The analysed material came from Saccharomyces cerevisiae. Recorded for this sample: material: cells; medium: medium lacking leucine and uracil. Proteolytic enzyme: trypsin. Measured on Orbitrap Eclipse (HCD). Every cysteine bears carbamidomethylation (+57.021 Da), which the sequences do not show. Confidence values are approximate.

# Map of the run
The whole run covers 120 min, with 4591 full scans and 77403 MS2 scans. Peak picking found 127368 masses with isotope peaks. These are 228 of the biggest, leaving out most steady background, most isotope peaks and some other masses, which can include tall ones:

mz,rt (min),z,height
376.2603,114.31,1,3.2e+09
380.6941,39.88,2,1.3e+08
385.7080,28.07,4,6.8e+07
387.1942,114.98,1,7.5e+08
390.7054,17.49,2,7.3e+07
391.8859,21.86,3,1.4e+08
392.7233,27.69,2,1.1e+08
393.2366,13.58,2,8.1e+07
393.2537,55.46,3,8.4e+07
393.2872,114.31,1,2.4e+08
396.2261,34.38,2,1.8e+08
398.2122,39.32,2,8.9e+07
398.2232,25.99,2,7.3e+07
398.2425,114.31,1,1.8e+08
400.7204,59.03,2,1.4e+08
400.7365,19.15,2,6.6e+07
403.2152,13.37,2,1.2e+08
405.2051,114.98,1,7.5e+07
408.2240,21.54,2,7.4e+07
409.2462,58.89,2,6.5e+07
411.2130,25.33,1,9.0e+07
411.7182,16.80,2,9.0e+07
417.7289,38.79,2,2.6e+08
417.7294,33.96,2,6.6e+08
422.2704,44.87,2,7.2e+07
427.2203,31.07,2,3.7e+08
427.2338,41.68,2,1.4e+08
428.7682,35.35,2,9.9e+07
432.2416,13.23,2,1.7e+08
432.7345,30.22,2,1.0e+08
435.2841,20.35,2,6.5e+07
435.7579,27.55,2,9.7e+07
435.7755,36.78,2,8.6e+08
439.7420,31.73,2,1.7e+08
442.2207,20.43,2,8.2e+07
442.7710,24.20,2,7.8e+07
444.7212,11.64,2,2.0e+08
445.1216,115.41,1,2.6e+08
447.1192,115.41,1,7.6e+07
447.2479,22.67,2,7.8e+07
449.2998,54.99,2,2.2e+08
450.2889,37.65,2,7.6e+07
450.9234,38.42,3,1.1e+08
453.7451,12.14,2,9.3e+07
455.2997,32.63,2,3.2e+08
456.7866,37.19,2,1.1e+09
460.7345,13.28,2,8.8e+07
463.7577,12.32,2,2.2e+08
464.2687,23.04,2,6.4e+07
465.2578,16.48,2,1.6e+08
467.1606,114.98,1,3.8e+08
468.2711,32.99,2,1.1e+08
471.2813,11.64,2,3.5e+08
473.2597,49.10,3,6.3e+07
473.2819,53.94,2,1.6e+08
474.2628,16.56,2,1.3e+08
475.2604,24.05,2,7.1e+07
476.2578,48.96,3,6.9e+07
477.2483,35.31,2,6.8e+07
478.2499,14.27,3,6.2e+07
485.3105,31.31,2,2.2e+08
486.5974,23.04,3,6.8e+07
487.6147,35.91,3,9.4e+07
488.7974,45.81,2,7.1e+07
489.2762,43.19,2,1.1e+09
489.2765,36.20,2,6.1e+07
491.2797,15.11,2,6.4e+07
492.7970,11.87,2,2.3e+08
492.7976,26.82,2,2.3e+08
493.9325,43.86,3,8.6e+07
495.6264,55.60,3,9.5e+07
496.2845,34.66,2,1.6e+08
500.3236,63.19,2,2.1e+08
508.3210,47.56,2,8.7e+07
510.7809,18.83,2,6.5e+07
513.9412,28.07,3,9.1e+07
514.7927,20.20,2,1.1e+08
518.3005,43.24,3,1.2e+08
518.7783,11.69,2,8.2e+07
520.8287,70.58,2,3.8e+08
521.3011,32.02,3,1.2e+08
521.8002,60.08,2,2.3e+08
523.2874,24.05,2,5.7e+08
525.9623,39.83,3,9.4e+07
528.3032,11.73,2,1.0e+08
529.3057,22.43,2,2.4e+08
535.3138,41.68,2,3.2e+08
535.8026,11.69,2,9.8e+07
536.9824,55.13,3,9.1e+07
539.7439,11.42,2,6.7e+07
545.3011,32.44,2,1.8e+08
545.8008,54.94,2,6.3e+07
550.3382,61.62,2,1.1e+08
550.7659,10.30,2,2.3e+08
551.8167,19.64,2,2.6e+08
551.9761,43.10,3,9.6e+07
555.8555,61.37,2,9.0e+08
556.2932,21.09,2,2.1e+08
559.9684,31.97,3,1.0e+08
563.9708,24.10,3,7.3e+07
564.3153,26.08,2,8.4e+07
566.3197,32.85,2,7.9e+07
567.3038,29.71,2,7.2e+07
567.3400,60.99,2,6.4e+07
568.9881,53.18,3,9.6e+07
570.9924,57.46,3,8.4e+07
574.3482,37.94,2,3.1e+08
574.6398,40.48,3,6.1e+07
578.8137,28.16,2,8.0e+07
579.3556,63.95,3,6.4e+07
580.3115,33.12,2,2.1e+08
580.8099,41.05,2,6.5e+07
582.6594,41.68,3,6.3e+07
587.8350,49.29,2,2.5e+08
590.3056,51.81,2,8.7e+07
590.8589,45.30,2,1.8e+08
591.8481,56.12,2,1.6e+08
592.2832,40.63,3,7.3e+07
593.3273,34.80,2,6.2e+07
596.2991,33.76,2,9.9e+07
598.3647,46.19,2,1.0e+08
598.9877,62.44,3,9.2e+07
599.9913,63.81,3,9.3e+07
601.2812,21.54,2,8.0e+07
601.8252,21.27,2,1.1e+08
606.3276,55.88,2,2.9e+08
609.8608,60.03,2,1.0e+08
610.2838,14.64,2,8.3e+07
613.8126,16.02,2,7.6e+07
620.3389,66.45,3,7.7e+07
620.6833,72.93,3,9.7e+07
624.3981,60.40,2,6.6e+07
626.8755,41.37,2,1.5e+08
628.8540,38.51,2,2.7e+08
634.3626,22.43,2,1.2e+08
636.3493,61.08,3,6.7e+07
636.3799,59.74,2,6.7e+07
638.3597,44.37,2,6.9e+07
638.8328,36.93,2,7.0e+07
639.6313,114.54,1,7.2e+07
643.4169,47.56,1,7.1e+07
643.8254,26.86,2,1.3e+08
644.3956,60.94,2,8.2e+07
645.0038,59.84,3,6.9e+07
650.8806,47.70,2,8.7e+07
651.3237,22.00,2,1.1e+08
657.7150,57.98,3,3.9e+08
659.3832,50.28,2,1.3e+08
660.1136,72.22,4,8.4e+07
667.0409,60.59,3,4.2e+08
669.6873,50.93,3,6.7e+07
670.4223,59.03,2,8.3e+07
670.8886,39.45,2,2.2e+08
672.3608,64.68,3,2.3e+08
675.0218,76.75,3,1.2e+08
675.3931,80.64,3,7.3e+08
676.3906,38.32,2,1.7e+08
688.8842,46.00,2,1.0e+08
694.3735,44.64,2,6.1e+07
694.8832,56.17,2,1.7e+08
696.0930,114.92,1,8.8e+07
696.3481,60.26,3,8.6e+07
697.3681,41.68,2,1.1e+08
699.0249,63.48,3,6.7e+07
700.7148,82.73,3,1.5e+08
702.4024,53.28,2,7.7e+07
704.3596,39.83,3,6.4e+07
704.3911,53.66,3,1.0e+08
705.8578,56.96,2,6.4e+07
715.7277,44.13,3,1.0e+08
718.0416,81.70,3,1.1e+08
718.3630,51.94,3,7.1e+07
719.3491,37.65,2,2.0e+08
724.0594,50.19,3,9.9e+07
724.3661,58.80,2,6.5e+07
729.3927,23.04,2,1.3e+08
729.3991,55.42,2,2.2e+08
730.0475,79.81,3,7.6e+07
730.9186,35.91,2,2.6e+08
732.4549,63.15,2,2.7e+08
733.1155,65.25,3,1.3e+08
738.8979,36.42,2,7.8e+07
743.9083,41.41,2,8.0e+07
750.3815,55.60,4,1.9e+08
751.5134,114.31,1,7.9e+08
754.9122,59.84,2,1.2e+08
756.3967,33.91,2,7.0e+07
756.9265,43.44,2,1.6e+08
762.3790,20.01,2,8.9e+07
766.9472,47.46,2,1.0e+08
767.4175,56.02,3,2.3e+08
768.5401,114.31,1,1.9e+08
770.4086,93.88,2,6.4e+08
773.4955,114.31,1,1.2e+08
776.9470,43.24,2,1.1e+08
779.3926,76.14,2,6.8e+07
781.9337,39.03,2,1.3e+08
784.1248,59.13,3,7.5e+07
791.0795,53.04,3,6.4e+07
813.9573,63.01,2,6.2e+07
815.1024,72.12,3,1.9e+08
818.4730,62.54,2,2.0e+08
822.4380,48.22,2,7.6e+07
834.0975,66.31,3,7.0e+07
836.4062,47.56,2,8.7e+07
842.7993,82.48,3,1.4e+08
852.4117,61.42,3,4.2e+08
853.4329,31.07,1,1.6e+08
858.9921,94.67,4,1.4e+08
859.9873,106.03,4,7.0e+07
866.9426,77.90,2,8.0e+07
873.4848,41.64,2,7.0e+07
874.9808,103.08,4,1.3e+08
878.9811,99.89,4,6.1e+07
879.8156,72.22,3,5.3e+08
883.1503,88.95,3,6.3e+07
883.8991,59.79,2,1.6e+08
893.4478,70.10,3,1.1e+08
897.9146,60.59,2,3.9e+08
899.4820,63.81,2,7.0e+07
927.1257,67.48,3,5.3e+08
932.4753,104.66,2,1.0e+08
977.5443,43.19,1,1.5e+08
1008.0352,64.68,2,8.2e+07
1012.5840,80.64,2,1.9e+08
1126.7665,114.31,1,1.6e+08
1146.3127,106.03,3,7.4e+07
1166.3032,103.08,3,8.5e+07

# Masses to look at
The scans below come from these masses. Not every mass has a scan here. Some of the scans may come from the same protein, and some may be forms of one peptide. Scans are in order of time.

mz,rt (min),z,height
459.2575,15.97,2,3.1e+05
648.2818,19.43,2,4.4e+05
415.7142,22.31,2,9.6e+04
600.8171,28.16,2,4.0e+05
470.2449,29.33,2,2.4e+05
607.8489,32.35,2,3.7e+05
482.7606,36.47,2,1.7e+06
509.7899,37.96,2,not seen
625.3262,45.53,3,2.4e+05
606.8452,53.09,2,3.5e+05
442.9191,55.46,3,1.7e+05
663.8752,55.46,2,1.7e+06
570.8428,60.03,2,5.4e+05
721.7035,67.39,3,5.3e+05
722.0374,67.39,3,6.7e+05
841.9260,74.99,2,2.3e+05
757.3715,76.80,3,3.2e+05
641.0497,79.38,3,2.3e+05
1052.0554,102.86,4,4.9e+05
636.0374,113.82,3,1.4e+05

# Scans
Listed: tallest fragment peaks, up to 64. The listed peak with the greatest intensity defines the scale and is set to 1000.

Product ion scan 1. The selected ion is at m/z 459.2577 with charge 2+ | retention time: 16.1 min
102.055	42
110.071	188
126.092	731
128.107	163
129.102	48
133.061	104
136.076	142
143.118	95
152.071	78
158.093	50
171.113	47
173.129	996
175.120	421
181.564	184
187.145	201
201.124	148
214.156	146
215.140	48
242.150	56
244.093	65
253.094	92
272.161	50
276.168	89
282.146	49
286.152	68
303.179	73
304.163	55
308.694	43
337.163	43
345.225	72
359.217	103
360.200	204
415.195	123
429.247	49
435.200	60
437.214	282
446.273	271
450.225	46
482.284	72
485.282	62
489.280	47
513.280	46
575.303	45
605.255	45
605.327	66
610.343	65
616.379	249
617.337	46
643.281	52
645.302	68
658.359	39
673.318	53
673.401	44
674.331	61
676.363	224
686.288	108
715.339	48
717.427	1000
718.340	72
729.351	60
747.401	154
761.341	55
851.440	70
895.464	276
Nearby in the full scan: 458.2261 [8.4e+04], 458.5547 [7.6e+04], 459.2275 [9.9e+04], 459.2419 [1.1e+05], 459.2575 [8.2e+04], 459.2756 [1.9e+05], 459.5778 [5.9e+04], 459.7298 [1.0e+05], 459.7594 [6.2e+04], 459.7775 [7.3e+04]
Peak identities: 102.055 imm E, 126.092 imm K(ac)-NH3, 143.118 a1, 158.093 y1-NH3, 175.120 y1, 214.156 a2, 242.150 b2, 605.327 y5, 658.359 y6-H2O, 676.363 y6, 747.401 y7
Top candidate: K[Acetyl]AATELSR (high)

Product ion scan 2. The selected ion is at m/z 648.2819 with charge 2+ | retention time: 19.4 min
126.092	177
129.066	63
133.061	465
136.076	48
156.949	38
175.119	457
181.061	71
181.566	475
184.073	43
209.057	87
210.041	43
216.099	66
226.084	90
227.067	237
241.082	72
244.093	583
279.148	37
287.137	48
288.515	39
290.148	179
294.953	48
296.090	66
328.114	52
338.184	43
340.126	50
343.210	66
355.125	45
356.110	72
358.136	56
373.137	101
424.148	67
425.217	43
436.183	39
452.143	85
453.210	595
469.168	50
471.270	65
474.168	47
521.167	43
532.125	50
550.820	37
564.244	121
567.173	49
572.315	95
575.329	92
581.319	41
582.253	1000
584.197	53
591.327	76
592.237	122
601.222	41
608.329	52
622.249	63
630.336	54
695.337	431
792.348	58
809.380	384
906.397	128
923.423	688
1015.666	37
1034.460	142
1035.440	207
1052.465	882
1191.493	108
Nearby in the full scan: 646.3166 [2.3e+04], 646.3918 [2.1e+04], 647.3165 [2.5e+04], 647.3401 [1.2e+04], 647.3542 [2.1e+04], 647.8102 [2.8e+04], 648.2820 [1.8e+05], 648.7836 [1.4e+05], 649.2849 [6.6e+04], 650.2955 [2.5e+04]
Peak identities: 136.076 imm Y, 175.119 y1, 216.099 a2, 226.084 b2-H2O, 227.067 b2-NH3, 244.093 b2, 290.148 y2, 340.126 internal ENN-H2O, 355.125 b3-H2O, 356.110 b3-NH3, 358.136 internal ENN, 373.137 b3, 436.183 y3-NH3, 453.210 y3, 469.168 b4-H2O, 564.244 y4-H2O, 582.253 y4, 584.197 b5-NH3, 601.222 b5, 695.337 y5, 792.348 y6-NH3, 809.380 y6, 906.397 y7-NH3, 923.423 y7, 1034.460 y8-H2O, 1035.440 y8-NH3, 1052.465 y8
Top candidate: DQENNIEYDR (very high)

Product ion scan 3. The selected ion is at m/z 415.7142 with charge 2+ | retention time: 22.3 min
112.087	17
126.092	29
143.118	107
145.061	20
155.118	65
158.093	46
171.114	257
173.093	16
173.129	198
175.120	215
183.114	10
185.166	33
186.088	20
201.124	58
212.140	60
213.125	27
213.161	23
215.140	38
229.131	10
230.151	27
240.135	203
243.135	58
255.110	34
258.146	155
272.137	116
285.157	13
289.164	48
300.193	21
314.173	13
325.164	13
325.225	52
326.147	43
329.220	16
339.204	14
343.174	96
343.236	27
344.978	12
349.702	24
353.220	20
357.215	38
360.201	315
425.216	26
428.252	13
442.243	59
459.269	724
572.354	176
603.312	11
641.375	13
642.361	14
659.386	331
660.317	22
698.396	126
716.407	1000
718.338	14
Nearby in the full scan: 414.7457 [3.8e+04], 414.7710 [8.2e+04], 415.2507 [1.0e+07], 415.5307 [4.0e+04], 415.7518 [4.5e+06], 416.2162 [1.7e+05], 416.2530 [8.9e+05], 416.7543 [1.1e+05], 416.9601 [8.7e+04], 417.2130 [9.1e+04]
Peak identities: 112.087 imm R-NH3, 143.118 a2, 158.093 y1-NH3, 171.114 b2, 175.120 y1, 258.146 a3, 660.317 y5
Top candidate: AVDICPR (moderate)

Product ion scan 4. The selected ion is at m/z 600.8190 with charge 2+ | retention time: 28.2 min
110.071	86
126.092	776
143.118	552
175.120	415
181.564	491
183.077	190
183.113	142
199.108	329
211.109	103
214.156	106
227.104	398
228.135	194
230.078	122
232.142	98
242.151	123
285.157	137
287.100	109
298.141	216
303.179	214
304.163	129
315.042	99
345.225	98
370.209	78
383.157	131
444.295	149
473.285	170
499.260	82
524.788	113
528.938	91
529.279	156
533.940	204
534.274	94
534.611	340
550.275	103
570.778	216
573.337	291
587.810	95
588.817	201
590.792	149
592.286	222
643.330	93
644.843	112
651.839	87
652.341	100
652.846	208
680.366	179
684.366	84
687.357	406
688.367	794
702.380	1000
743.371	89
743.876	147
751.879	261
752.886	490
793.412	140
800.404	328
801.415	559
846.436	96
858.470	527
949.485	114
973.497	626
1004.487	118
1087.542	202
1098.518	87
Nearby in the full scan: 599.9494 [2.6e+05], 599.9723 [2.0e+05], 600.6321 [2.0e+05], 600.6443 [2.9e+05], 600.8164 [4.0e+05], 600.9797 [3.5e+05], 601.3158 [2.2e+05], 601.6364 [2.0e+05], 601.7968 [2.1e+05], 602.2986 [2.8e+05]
Peak identities: 126.092 imm K(ac)-NH3, 143.118 imm K(ac), 175.120 y1, 211.109 b2-NH3, 228.135 b2, 287.100 internal NDG, 345.225 y2, 383.157 b4-NH3, 444.295 y3, 573.337 y4, 684.366 y5-H2O, 702.380 y5, 858.470 y7, 973.497 y8, 1087.542 y9
Top candidate: LNDGVEEVK[Acetyl]R (very high)

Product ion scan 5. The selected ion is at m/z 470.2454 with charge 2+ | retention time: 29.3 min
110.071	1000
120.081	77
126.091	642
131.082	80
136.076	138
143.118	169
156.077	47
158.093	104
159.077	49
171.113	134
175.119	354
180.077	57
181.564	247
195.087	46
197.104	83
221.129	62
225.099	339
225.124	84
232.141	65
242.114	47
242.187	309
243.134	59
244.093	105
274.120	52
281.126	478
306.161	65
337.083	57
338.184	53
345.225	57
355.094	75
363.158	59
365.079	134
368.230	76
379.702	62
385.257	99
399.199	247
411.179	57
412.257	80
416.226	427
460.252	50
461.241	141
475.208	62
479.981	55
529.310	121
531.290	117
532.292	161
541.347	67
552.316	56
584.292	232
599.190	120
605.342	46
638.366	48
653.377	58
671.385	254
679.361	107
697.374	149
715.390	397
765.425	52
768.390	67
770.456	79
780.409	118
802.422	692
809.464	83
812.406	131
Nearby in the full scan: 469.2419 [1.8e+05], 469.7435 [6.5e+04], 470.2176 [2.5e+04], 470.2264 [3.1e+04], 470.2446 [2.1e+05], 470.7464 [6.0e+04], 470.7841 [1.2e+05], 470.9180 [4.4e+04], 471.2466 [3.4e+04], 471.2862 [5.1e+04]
Peak identities: 110.071 imm H, 158.093 y1-NH3, 175.119 y1, 197.104 a2, 225.099 b2, 242.114 internal PGS, 274.120 internal SW, 399.199 y4-NH3, 411.179 b3, 416.226 y4, 461.241 p-H2O^2, 529.310 y5, 697.374 y6-H2O, 715.390 y6, 802.422 y7
Top candidate: HSWIPGSR (very high)

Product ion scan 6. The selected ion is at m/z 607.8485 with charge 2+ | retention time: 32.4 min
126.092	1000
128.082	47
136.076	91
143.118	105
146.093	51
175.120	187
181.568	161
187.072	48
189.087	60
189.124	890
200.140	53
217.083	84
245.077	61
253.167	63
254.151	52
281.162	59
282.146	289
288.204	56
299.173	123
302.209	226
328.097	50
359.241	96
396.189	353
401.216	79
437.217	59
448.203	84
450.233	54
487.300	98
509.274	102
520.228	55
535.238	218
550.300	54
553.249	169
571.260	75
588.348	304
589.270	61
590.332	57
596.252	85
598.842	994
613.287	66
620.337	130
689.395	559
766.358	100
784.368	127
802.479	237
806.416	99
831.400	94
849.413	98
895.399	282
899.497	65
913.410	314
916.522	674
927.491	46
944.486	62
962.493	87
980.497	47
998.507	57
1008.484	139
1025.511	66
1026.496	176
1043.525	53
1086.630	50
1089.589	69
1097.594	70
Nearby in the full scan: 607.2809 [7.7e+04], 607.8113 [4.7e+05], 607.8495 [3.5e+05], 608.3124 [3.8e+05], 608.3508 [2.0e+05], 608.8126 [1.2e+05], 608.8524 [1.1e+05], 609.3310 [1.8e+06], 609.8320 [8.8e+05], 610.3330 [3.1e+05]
Peak identities: 126.092 imm K(ac)-NH3, 143.118 imm K(ac), 175.120 y1, 281.162 b2-H2O, 282.146 b2-NH3, 288.204 y2, 299.173 b2, 359.241 y3, 396.189 b3-NH3, 487.300 y4, 509.274 b4-NH3, 588.348 y5, 598.842 p-H2O^2, 689.395 y6, 802.479 y7, 899.497 y8-NH3, 916.522 y8, 927.491 b8, 1086.630 y9
Top candidate: QK[Acetyl]NLTTQALR (very high)

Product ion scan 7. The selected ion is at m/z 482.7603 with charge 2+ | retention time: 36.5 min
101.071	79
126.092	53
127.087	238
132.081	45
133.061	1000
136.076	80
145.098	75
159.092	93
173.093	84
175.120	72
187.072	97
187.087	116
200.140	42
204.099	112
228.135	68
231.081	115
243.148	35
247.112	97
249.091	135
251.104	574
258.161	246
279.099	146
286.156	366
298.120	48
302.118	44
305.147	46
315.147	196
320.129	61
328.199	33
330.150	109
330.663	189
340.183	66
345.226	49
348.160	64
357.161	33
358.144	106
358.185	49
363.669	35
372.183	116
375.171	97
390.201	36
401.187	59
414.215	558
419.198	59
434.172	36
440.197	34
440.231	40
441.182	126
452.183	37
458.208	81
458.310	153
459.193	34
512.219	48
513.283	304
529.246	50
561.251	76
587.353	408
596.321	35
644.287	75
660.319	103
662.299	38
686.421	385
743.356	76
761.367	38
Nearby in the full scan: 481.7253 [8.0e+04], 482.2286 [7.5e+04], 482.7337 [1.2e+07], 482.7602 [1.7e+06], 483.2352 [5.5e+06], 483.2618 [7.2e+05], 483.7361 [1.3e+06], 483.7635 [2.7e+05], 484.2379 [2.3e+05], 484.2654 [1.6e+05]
Peak identities: 126.092 imm K(ac)-NH3, 136.076 imm Y, 175.120 y1, 251.104 a2, 279.099 b2, 328.199 y2-NH3, 345.226 y2, 458.310 y3, 587.353 y4, 686.421 y5
Top candidate: DYVELK[Acetyl]R (very high)

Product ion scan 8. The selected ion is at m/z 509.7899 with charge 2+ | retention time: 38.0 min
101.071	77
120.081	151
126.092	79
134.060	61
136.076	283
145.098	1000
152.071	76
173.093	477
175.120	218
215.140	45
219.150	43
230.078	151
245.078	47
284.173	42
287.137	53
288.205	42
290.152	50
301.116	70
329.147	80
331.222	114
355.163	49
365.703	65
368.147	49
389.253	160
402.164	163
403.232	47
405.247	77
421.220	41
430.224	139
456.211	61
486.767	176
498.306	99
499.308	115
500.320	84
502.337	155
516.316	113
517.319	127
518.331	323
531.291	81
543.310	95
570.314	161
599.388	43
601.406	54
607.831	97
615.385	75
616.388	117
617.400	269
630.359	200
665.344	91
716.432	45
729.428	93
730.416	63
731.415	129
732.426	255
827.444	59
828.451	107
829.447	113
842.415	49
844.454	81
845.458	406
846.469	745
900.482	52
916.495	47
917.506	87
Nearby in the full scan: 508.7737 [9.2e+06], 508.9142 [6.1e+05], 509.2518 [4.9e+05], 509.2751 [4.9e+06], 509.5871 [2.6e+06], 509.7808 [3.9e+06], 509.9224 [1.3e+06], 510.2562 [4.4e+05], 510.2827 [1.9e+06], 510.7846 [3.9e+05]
Peak identities: 120.081 imm F, 126.092 imm K(ac)-NH3, 175.120 y1, 290.152 b3, 531.291 y4, 630.359 y5, 729.428 y6, 844.454 b8
Top candidate: AAFVVDK[Acetyl]AR (moderate)

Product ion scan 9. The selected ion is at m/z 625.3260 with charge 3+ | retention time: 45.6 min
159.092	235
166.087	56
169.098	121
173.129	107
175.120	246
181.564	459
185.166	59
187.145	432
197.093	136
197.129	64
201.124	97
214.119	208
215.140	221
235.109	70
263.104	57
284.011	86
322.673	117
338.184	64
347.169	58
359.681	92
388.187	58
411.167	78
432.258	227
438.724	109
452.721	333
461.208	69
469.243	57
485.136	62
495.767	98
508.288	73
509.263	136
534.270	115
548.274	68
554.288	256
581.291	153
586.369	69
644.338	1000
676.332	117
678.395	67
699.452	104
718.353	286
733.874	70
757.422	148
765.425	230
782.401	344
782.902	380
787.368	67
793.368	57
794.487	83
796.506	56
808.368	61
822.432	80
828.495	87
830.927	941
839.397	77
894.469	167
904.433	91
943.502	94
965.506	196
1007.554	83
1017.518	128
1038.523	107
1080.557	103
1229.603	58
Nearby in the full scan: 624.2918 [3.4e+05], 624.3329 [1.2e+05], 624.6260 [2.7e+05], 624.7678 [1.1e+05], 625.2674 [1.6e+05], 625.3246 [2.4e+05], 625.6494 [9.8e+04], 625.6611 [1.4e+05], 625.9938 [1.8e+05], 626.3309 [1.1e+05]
Peak identities: 159.092 imm W, 175.120 y1, 197.093 b2-NH3, 214.119 b2, 322.673 y5^2, 432.258 y3, 554.288 y13^3, 581.291 internal PPTK[Acetyl]D, 644.338 y5, 718.353 internal PPTK[Acetyl]DH, 733.874 y11^2, 757.422 y6, 782.401 y12^2, 782.902 y12^2 iso1, 830.927 y13^2, 943.502 y7, 1080.557 y8
Top candidate: VNPPTK[Acetyl]DHWIPDSK[Acetyl]R (high)

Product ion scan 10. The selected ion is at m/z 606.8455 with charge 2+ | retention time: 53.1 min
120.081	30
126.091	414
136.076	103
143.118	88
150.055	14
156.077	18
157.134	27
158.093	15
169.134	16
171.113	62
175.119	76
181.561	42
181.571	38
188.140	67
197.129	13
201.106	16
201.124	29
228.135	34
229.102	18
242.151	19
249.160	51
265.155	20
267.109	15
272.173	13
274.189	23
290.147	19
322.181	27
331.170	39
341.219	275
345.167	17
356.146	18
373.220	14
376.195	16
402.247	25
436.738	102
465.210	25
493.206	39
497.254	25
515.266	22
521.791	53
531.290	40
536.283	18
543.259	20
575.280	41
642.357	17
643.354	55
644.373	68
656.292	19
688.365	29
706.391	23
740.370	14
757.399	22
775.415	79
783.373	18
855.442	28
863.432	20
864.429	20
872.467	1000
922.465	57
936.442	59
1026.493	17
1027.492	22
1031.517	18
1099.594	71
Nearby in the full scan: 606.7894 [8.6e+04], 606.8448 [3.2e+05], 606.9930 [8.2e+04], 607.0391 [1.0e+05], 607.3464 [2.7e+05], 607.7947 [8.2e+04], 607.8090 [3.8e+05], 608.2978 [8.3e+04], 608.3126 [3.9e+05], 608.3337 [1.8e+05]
Peak identities: 126.091 imm K(ac)-NH3, 143.118 a2, 158.093 y1-NH3, 171.113 b2, 175.119 y1, 201.106 internal PM-CO, 228.135 internal GK[Acetyl], 229.102 internal PM, 341.219 b3, 402.247 y3, 436.738 y7^2, 521.791 y8^2, 531.290 y4, 644.373 y5, 757.399 y6-H2O, 775.415 y6, 855.442 y7-NH3, 872.467 y7, 1099.594 y9
Top candidate: IGK[Acetyl]PMIENLR (very high)

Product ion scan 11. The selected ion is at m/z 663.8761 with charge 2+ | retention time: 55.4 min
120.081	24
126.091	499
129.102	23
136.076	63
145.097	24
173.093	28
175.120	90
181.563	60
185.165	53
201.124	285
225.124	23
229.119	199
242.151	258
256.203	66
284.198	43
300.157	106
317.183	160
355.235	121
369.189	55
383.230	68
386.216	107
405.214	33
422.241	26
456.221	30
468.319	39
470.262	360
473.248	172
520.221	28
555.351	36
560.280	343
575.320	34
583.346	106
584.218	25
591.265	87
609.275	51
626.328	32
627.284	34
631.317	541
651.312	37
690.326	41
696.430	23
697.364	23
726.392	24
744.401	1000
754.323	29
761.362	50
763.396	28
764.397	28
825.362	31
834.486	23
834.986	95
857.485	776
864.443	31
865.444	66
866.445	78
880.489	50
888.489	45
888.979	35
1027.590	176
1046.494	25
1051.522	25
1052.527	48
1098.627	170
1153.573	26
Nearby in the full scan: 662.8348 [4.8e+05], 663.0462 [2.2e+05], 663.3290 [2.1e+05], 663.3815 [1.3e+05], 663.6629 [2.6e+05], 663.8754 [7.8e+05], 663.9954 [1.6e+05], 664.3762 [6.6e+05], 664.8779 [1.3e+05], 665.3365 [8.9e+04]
Peak identities: 126.091 imm K(ac)-NH3, 175.120 y1, 201.124 a2, 229.119 b2, 242.151 internal AK[Acetyl], 256.203 internal K[Acetyl]I-CO, 284.198 internal K[Acetyl]I, 300.157 b3, 355.235 internal IAK[Acetyl], 369.189 y3-NH3, 386.216 y3, 456.221 y4-NH3, 468.319 internal IAK[Acetyl]I, 470.262 b4, 473.248 y4, 555.351 a5, 560.280 y5, 583.346 b5, 631.317 y6, 696.430 b6, 726.392 y7-H2O, 744.401 y7, 857.485 y8, 1027.590 y9, 1098.627 y10
Top candidate: DIAK[Acetyl]ILASSPNR (very high)

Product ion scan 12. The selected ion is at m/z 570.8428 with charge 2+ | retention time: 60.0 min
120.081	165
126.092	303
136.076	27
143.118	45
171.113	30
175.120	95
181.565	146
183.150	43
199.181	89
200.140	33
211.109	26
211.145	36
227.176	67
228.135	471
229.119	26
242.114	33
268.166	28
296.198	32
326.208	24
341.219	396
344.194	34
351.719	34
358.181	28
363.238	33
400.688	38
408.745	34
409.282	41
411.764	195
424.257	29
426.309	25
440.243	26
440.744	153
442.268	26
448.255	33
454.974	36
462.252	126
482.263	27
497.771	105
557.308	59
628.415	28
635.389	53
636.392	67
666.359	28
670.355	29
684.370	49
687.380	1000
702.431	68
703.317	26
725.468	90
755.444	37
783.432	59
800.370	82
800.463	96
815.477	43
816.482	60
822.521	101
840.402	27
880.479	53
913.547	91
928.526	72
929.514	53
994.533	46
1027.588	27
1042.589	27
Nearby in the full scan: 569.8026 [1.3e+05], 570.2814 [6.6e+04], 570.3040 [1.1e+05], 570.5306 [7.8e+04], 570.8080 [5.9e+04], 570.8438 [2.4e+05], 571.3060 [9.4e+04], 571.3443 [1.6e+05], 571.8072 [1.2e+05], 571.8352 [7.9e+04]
Peak identities: 175.120 y1, 183.150 internal IP-CO, 199.181 internal LI-CO, 200.140 a2, 211.109 b2-NH3, 211.145 internal IP, 227.176 internal LI, 228.135 b2, 341.219 b3, 344.194 y6^2, 358.181 y3-H2O, 670.355 y6-NH3, 687.380 y6, 783.432 y7-NH3, 800.463 y7, 913.547 y8, 1027.588 y9
Top candidate: INLIPTISNR (very high)

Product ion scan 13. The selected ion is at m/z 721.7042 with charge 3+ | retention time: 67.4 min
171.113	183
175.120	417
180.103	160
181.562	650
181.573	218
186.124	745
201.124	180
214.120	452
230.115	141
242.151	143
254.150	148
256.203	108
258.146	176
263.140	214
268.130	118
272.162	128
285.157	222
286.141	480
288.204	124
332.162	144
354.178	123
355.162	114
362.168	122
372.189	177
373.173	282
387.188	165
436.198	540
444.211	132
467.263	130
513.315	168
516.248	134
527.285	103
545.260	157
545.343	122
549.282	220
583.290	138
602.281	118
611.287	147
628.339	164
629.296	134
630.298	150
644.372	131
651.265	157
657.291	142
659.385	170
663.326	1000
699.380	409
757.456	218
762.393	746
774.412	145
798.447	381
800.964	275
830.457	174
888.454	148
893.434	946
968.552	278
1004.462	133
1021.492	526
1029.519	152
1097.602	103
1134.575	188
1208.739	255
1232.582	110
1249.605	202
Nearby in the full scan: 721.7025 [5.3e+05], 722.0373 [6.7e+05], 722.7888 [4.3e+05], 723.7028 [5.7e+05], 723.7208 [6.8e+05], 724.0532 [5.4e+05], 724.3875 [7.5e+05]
Peak identities: 171.113 internal VA, 175.120 y1, 186.124 a2, 201.124 internal SL, 214.120 b2, 242.151 internal LQ, 254.150 internal TK[Acetyl]-H2O, 258.146 internal VAS, 268.130 b3-NH3, 272.162 internal TK[Acetyl], 285.157 b3, 286.141 internal K[Acetyl]D, 332.162 y5^2, 354.178 b4-H2O, 355.162 b4-NH3, 372.189 b4, 387.188 internal TK[Acetyl]D, 436.198 y3, 444.211 internal GTK[Acetyl]D, 467.263 b5-H2O, 527.285 internal K[Acetyl]DLQ, 549.282 y4, 663.326 y5, 762.393 y6, 893.434 y7, 1004.462 y8-NH3, 1021.492 y8, 1029.519 b10, 1134.575 y9, 1232.582 y10-NH3, 1249.605 y10
Top candidate: NVASLTGTK[Acetyl]DLQMVNITCR (very high)

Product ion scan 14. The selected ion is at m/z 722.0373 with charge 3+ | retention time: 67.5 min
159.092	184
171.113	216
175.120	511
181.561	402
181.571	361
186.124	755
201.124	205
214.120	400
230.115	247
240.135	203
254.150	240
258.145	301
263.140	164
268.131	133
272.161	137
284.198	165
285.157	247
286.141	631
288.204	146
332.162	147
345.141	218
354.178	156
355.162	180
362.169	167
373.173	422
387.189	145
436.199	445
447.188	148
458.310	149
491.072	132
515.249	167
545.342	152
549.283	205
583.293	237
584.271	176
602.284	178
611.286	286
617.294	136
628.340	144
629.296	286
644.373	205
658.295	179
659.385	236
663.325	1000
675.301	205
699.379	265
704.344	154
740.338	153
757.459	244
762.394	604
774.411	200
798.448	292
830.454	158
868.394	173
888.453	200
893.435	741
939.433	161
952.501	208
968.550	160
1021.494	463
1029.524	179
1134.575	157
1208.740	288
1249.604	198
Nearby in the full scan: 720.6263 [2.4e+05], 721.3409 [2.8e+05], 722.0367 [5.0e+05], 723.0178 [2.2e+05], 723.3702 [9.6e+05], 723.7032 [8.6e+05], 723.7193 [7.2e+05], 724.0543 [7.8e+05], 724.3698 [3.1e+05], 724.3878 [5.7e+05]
Peak identities: 175.120 y1, 186.124 a2, 214.120 b2, 240.135 internal VAS-H2O, 254.150 internal ASL-H2O, 258.145 internal VAS, 268.131 b3-NH3, 272.161 internal ASL, 285.157 b3, 332.162 y5^2, 354.178 b4-H2O, 355.162 b4-NH3, 387.189 internal TK[Acetyl]D, 436.199 y3, 549.283 y4, 663.325 y5, 762.394 y6, 893.435 y7, 1021.494 y8, 1029.524 b10, 1134.575 y9, 1249.604 y10
Top candidate: NVASLTGTK[Acetyl]DLQMVNITCR selected as M+1 (very high)

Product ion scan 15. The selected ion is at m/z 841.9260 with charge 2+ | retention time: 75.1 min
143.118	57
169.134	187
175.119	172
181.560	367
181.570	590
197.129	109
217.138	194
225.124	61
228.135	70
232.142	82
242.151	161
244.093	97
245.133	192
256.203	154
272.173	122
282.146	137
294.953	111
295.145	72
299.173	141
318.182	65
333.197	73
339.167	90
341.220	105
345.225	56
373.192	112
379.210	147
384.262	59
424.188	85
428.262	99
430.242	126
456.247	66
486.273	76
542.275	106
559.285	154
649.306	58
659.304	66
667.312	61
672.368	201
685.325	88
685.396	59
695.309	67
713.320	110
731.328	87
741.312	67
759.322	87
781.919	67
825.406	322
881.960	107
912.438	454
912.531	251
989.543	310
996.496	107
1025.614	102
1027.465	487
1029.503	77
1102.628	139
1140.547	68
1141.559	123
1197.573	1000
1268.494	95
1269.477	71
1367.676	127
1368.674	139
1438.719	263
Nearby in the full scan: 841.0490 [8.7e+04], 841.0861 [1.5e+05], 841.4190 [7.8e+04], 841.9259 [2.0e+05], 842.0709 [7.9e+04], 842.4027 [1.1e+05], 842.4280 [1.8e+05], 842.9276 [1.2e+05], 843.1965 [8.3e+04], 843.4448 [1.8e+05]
Peak identities: 143.118 imm K(ac), 175.119 y1, 217.138 a2, 232.142 y2, 245.133 b2, 299.173 internal AK[Acetyl]G, 341.220 internal K[Acetyl]GI, 373.192 internal MAK[Acetyl], 379.210 y3, 456.247 internal K[Acetyl]GID, 486.273 b4, 542.275 y4, 825.406 y6, 912.438 y7, 1027.465 y8, 1140.547 y9, 1197.573 y10, 1367.676 y11, 1368.674 y11 iso1, 1438.719 y12
Top candidate: LMAK[Acetyl]GIDSPWYFGR (very high)

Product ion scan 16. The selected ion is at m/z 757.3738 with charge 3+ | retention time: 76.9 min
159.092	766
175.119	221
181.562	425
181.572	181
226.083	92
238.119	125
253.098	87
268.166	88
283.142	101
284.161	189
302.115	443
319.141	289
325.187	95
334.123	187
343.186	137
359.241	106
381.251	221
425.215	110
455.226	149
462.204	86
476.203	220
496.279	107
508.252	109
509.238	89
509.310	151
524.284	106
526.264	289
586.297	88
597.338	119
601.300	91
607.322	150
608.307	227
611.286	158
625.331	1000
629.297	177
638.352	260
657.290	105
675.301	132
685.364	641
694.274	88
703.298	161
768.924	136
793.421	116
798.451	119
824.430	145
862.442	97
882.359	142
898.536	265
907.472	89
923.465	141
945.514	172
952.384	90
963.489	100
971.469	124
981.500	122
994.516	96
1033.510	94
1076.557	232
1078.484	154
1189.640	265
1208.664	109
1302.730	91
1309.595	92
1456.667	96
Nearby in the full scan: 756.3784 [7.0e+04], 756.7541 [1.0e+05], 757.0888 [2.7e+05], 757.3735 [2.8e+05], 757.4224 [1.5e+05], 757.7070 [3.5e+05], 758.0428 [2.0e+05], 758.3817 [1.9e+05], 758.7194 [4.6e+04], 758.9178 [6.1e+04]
Peak identities: 175.119 y1, 226.083 b2, 343.186 y5^2, 685.364 y5, 798.451 y6, 945.514 y7, 952.384 b8
Top candidate: [Gln->pyro-Glu]-QNSEEFPHIIM[Oxidation]FIPK[Acetyl]QDR (low); or [Gln->pyro-Glu]-QNSEEFPH[Oxidation]IIMFIPK[Acetyl]QDR (very low); or [Gln->pyro-Glu]-QNSEEFP[Oxidation]HIIMFIPK[Acetyl]QDR (very low)
The site of the modification is ambiguous.

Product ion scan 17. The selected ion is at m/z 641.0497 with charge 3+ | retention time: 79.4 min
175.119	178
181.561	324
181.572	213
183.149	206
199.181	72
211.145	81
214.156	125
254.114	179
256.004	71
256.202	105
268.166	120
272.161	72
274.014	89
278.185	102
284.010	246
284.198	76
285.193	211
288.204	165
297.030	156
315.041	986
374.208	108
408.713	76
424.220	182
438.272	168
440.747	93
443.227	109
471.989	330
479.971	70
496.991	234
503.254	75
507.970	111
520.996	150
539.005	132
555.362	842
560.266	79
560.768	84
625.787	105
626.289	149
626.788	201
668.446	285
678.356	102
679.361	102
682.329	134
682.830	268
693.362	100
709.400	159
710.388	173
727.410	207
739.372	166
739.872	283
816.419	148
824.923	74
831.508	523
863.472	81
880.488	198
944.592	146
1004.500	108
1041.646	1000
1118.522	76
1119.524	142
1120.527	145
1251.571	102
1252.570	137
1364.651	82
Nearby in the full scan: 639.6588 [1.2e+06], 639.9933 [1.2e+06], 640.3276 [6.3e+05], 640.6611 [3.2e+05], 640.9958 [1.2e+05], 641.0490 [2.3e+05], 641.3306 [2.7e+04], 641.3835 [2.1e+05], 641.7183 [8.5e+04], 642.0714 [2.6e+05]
Peak identities: 175.119 y1, 214.156 a2, 268.166 internal PAV, 278.185 y5^2, 284.198 internal AVL, 288.204 y2, 374.208 internal PLY, 438.272 internal PK[Acetyl]K[Acetyl], 440.747 b7^2, 443.227 b4, 555.362 y5, 668.446 y6, 693.362 b6-NH3, 710.388 b6, 831.508 y7, 880.488 b7, 944.592 y8, 1041.646 y9
Top candidate: QISNPK[Acetyl]K[Acetyl]PLYIPAVLR (high)

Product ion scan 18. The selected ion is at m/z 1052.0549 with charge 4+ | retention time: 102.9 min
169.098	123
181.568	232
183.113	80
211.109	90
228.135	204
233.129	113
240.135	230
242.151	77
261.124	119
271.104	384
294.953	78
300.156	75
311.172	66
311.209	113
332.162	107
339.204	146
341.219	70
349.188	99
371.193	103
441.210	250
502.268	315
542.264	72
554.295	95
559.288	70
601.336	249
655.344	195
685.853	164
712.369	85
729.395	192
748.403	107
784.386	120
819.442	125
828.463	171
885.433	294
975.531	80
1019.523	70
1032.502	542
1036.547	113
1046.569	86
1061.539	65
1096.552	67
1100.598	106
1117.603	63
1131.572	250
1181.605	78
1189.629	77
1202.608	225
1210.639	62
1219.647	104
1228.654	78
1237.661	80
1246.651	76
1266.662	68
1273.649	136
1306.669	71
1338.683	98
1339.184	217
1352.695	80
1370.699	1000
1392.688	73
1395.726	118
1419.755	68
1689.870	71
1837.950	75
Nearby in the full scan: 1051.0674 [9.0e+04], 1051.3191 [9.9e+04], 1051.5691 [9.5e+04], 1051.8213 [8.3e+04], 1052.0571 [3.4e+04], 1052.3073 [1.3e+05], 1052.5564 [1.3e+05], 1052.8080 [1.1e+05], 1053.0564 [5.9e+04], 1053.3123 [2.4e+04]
Peak identities: none
Top candidate: no confident match

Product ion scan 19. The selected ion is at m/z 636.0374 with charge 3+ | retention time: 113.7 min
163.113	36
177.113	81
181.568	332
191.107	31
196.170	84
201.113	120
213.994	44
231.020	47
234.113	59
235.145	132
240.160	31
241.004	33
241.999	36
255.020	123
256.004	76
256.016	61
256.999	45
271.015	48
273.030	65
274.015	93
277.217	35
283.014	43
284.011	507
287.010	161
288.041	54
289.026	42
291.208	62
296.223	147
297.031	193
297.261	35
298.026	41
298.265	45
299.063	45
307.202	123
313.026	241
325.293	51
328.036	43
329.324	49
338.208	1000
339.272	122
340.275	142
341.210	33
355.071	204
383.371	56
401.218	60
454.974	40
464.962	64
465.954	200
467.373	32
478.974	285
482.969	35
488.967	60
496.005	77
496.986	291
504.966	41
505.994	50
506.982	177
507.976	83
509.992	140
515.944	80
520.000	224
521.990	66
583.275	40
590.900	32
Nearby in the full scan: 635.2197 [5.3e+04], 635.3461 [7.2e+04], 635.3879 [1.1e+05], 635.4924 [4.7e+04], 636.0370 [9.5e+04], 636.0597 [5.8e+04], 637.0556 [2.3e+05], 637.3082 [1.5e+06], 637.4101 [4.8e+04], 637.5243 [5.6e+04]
Peak identities: none
Top candidate: none found

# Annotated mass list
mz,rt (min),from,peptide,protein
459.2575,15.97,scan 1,K[Acetyl]AATELSR,CDC23
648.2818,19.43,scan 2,DQENNIEYDR,YEH2
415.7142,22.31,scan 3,AVDICPR (uncertain),"CDC23, if the peptide is right"
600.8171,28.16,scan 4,LNDGVEEVK[Acetyl]R,YEH2
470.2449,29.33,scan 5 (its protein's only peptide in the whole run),HSWIPGSR,ZRT2 (rests on one peptide)
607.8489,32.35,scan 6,QK[Acetyl]NLTTQALR,PIB2
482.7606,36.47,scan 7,DYVELK[Acetyl]R,PHB2
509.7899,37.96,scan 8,AAFVVDK[Acetyl]AR (uncertain),"PHB2, if the peptide is right"
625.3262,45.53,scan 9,VNPPTK[Acetyl]DHWIPDSK[Acetyl]R,PIB2
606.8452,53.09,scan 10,IGK[Acetyl]PMIENLR,YEH2
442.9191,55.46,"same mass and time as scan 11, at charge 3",DIAK[Acetyl]ILASSPNR,PHB2
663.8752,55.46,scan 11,DIAK[Acetyl]ILASSPNR,PHB2
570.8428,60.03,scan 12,INLIPTISNR,PIB2
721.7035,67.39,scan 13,NVASLTGTK[Acetyl]DLQMVNITCR,PHB2
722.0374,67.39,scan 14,NVASLTGTK[Acetyl]DLQMVNITCR selected as M+1,PHB2
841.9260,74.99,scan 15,LMAK[Acetyl]GIDSPWYFGR,YEH2
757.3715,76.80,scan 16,[Gln->pyro-Glu]-QNSEEFPHIIM[Oxidation]FIPK[Acetyl]QDR (site uncertain),YEH2
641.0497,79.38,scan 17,QISNPK[Acetyl]K[Acetyl]PLYIPAVLR,PIB2
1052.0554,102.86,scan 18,unlabelled,-
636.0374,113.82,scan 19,unlabelled,-

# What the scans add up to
- Scans 2, 4, 10, 15 and 16: 5 peptides of Sterol esterase 2 (YEH2, Q07950). These scans cover residues 85-94, 183-192, 338-351, 464-481 and 524-533 of its 538 residues.
- Scans 6, 9, 12 and 17: 4 peptides of Glutamine sensor PIB2 (PIB2, P53191). These scans cover residues 205-214, 326-341, 427-436 and 441-455 of its 635 residues.
- Scans 7, 11, 13 and 14: 3 peptides of Prohibitin-2 (PHB2, P50085). These scans cover residues 106-124, 264-270 and 276-287 of its 310 residues. Scan 8 may belong here too.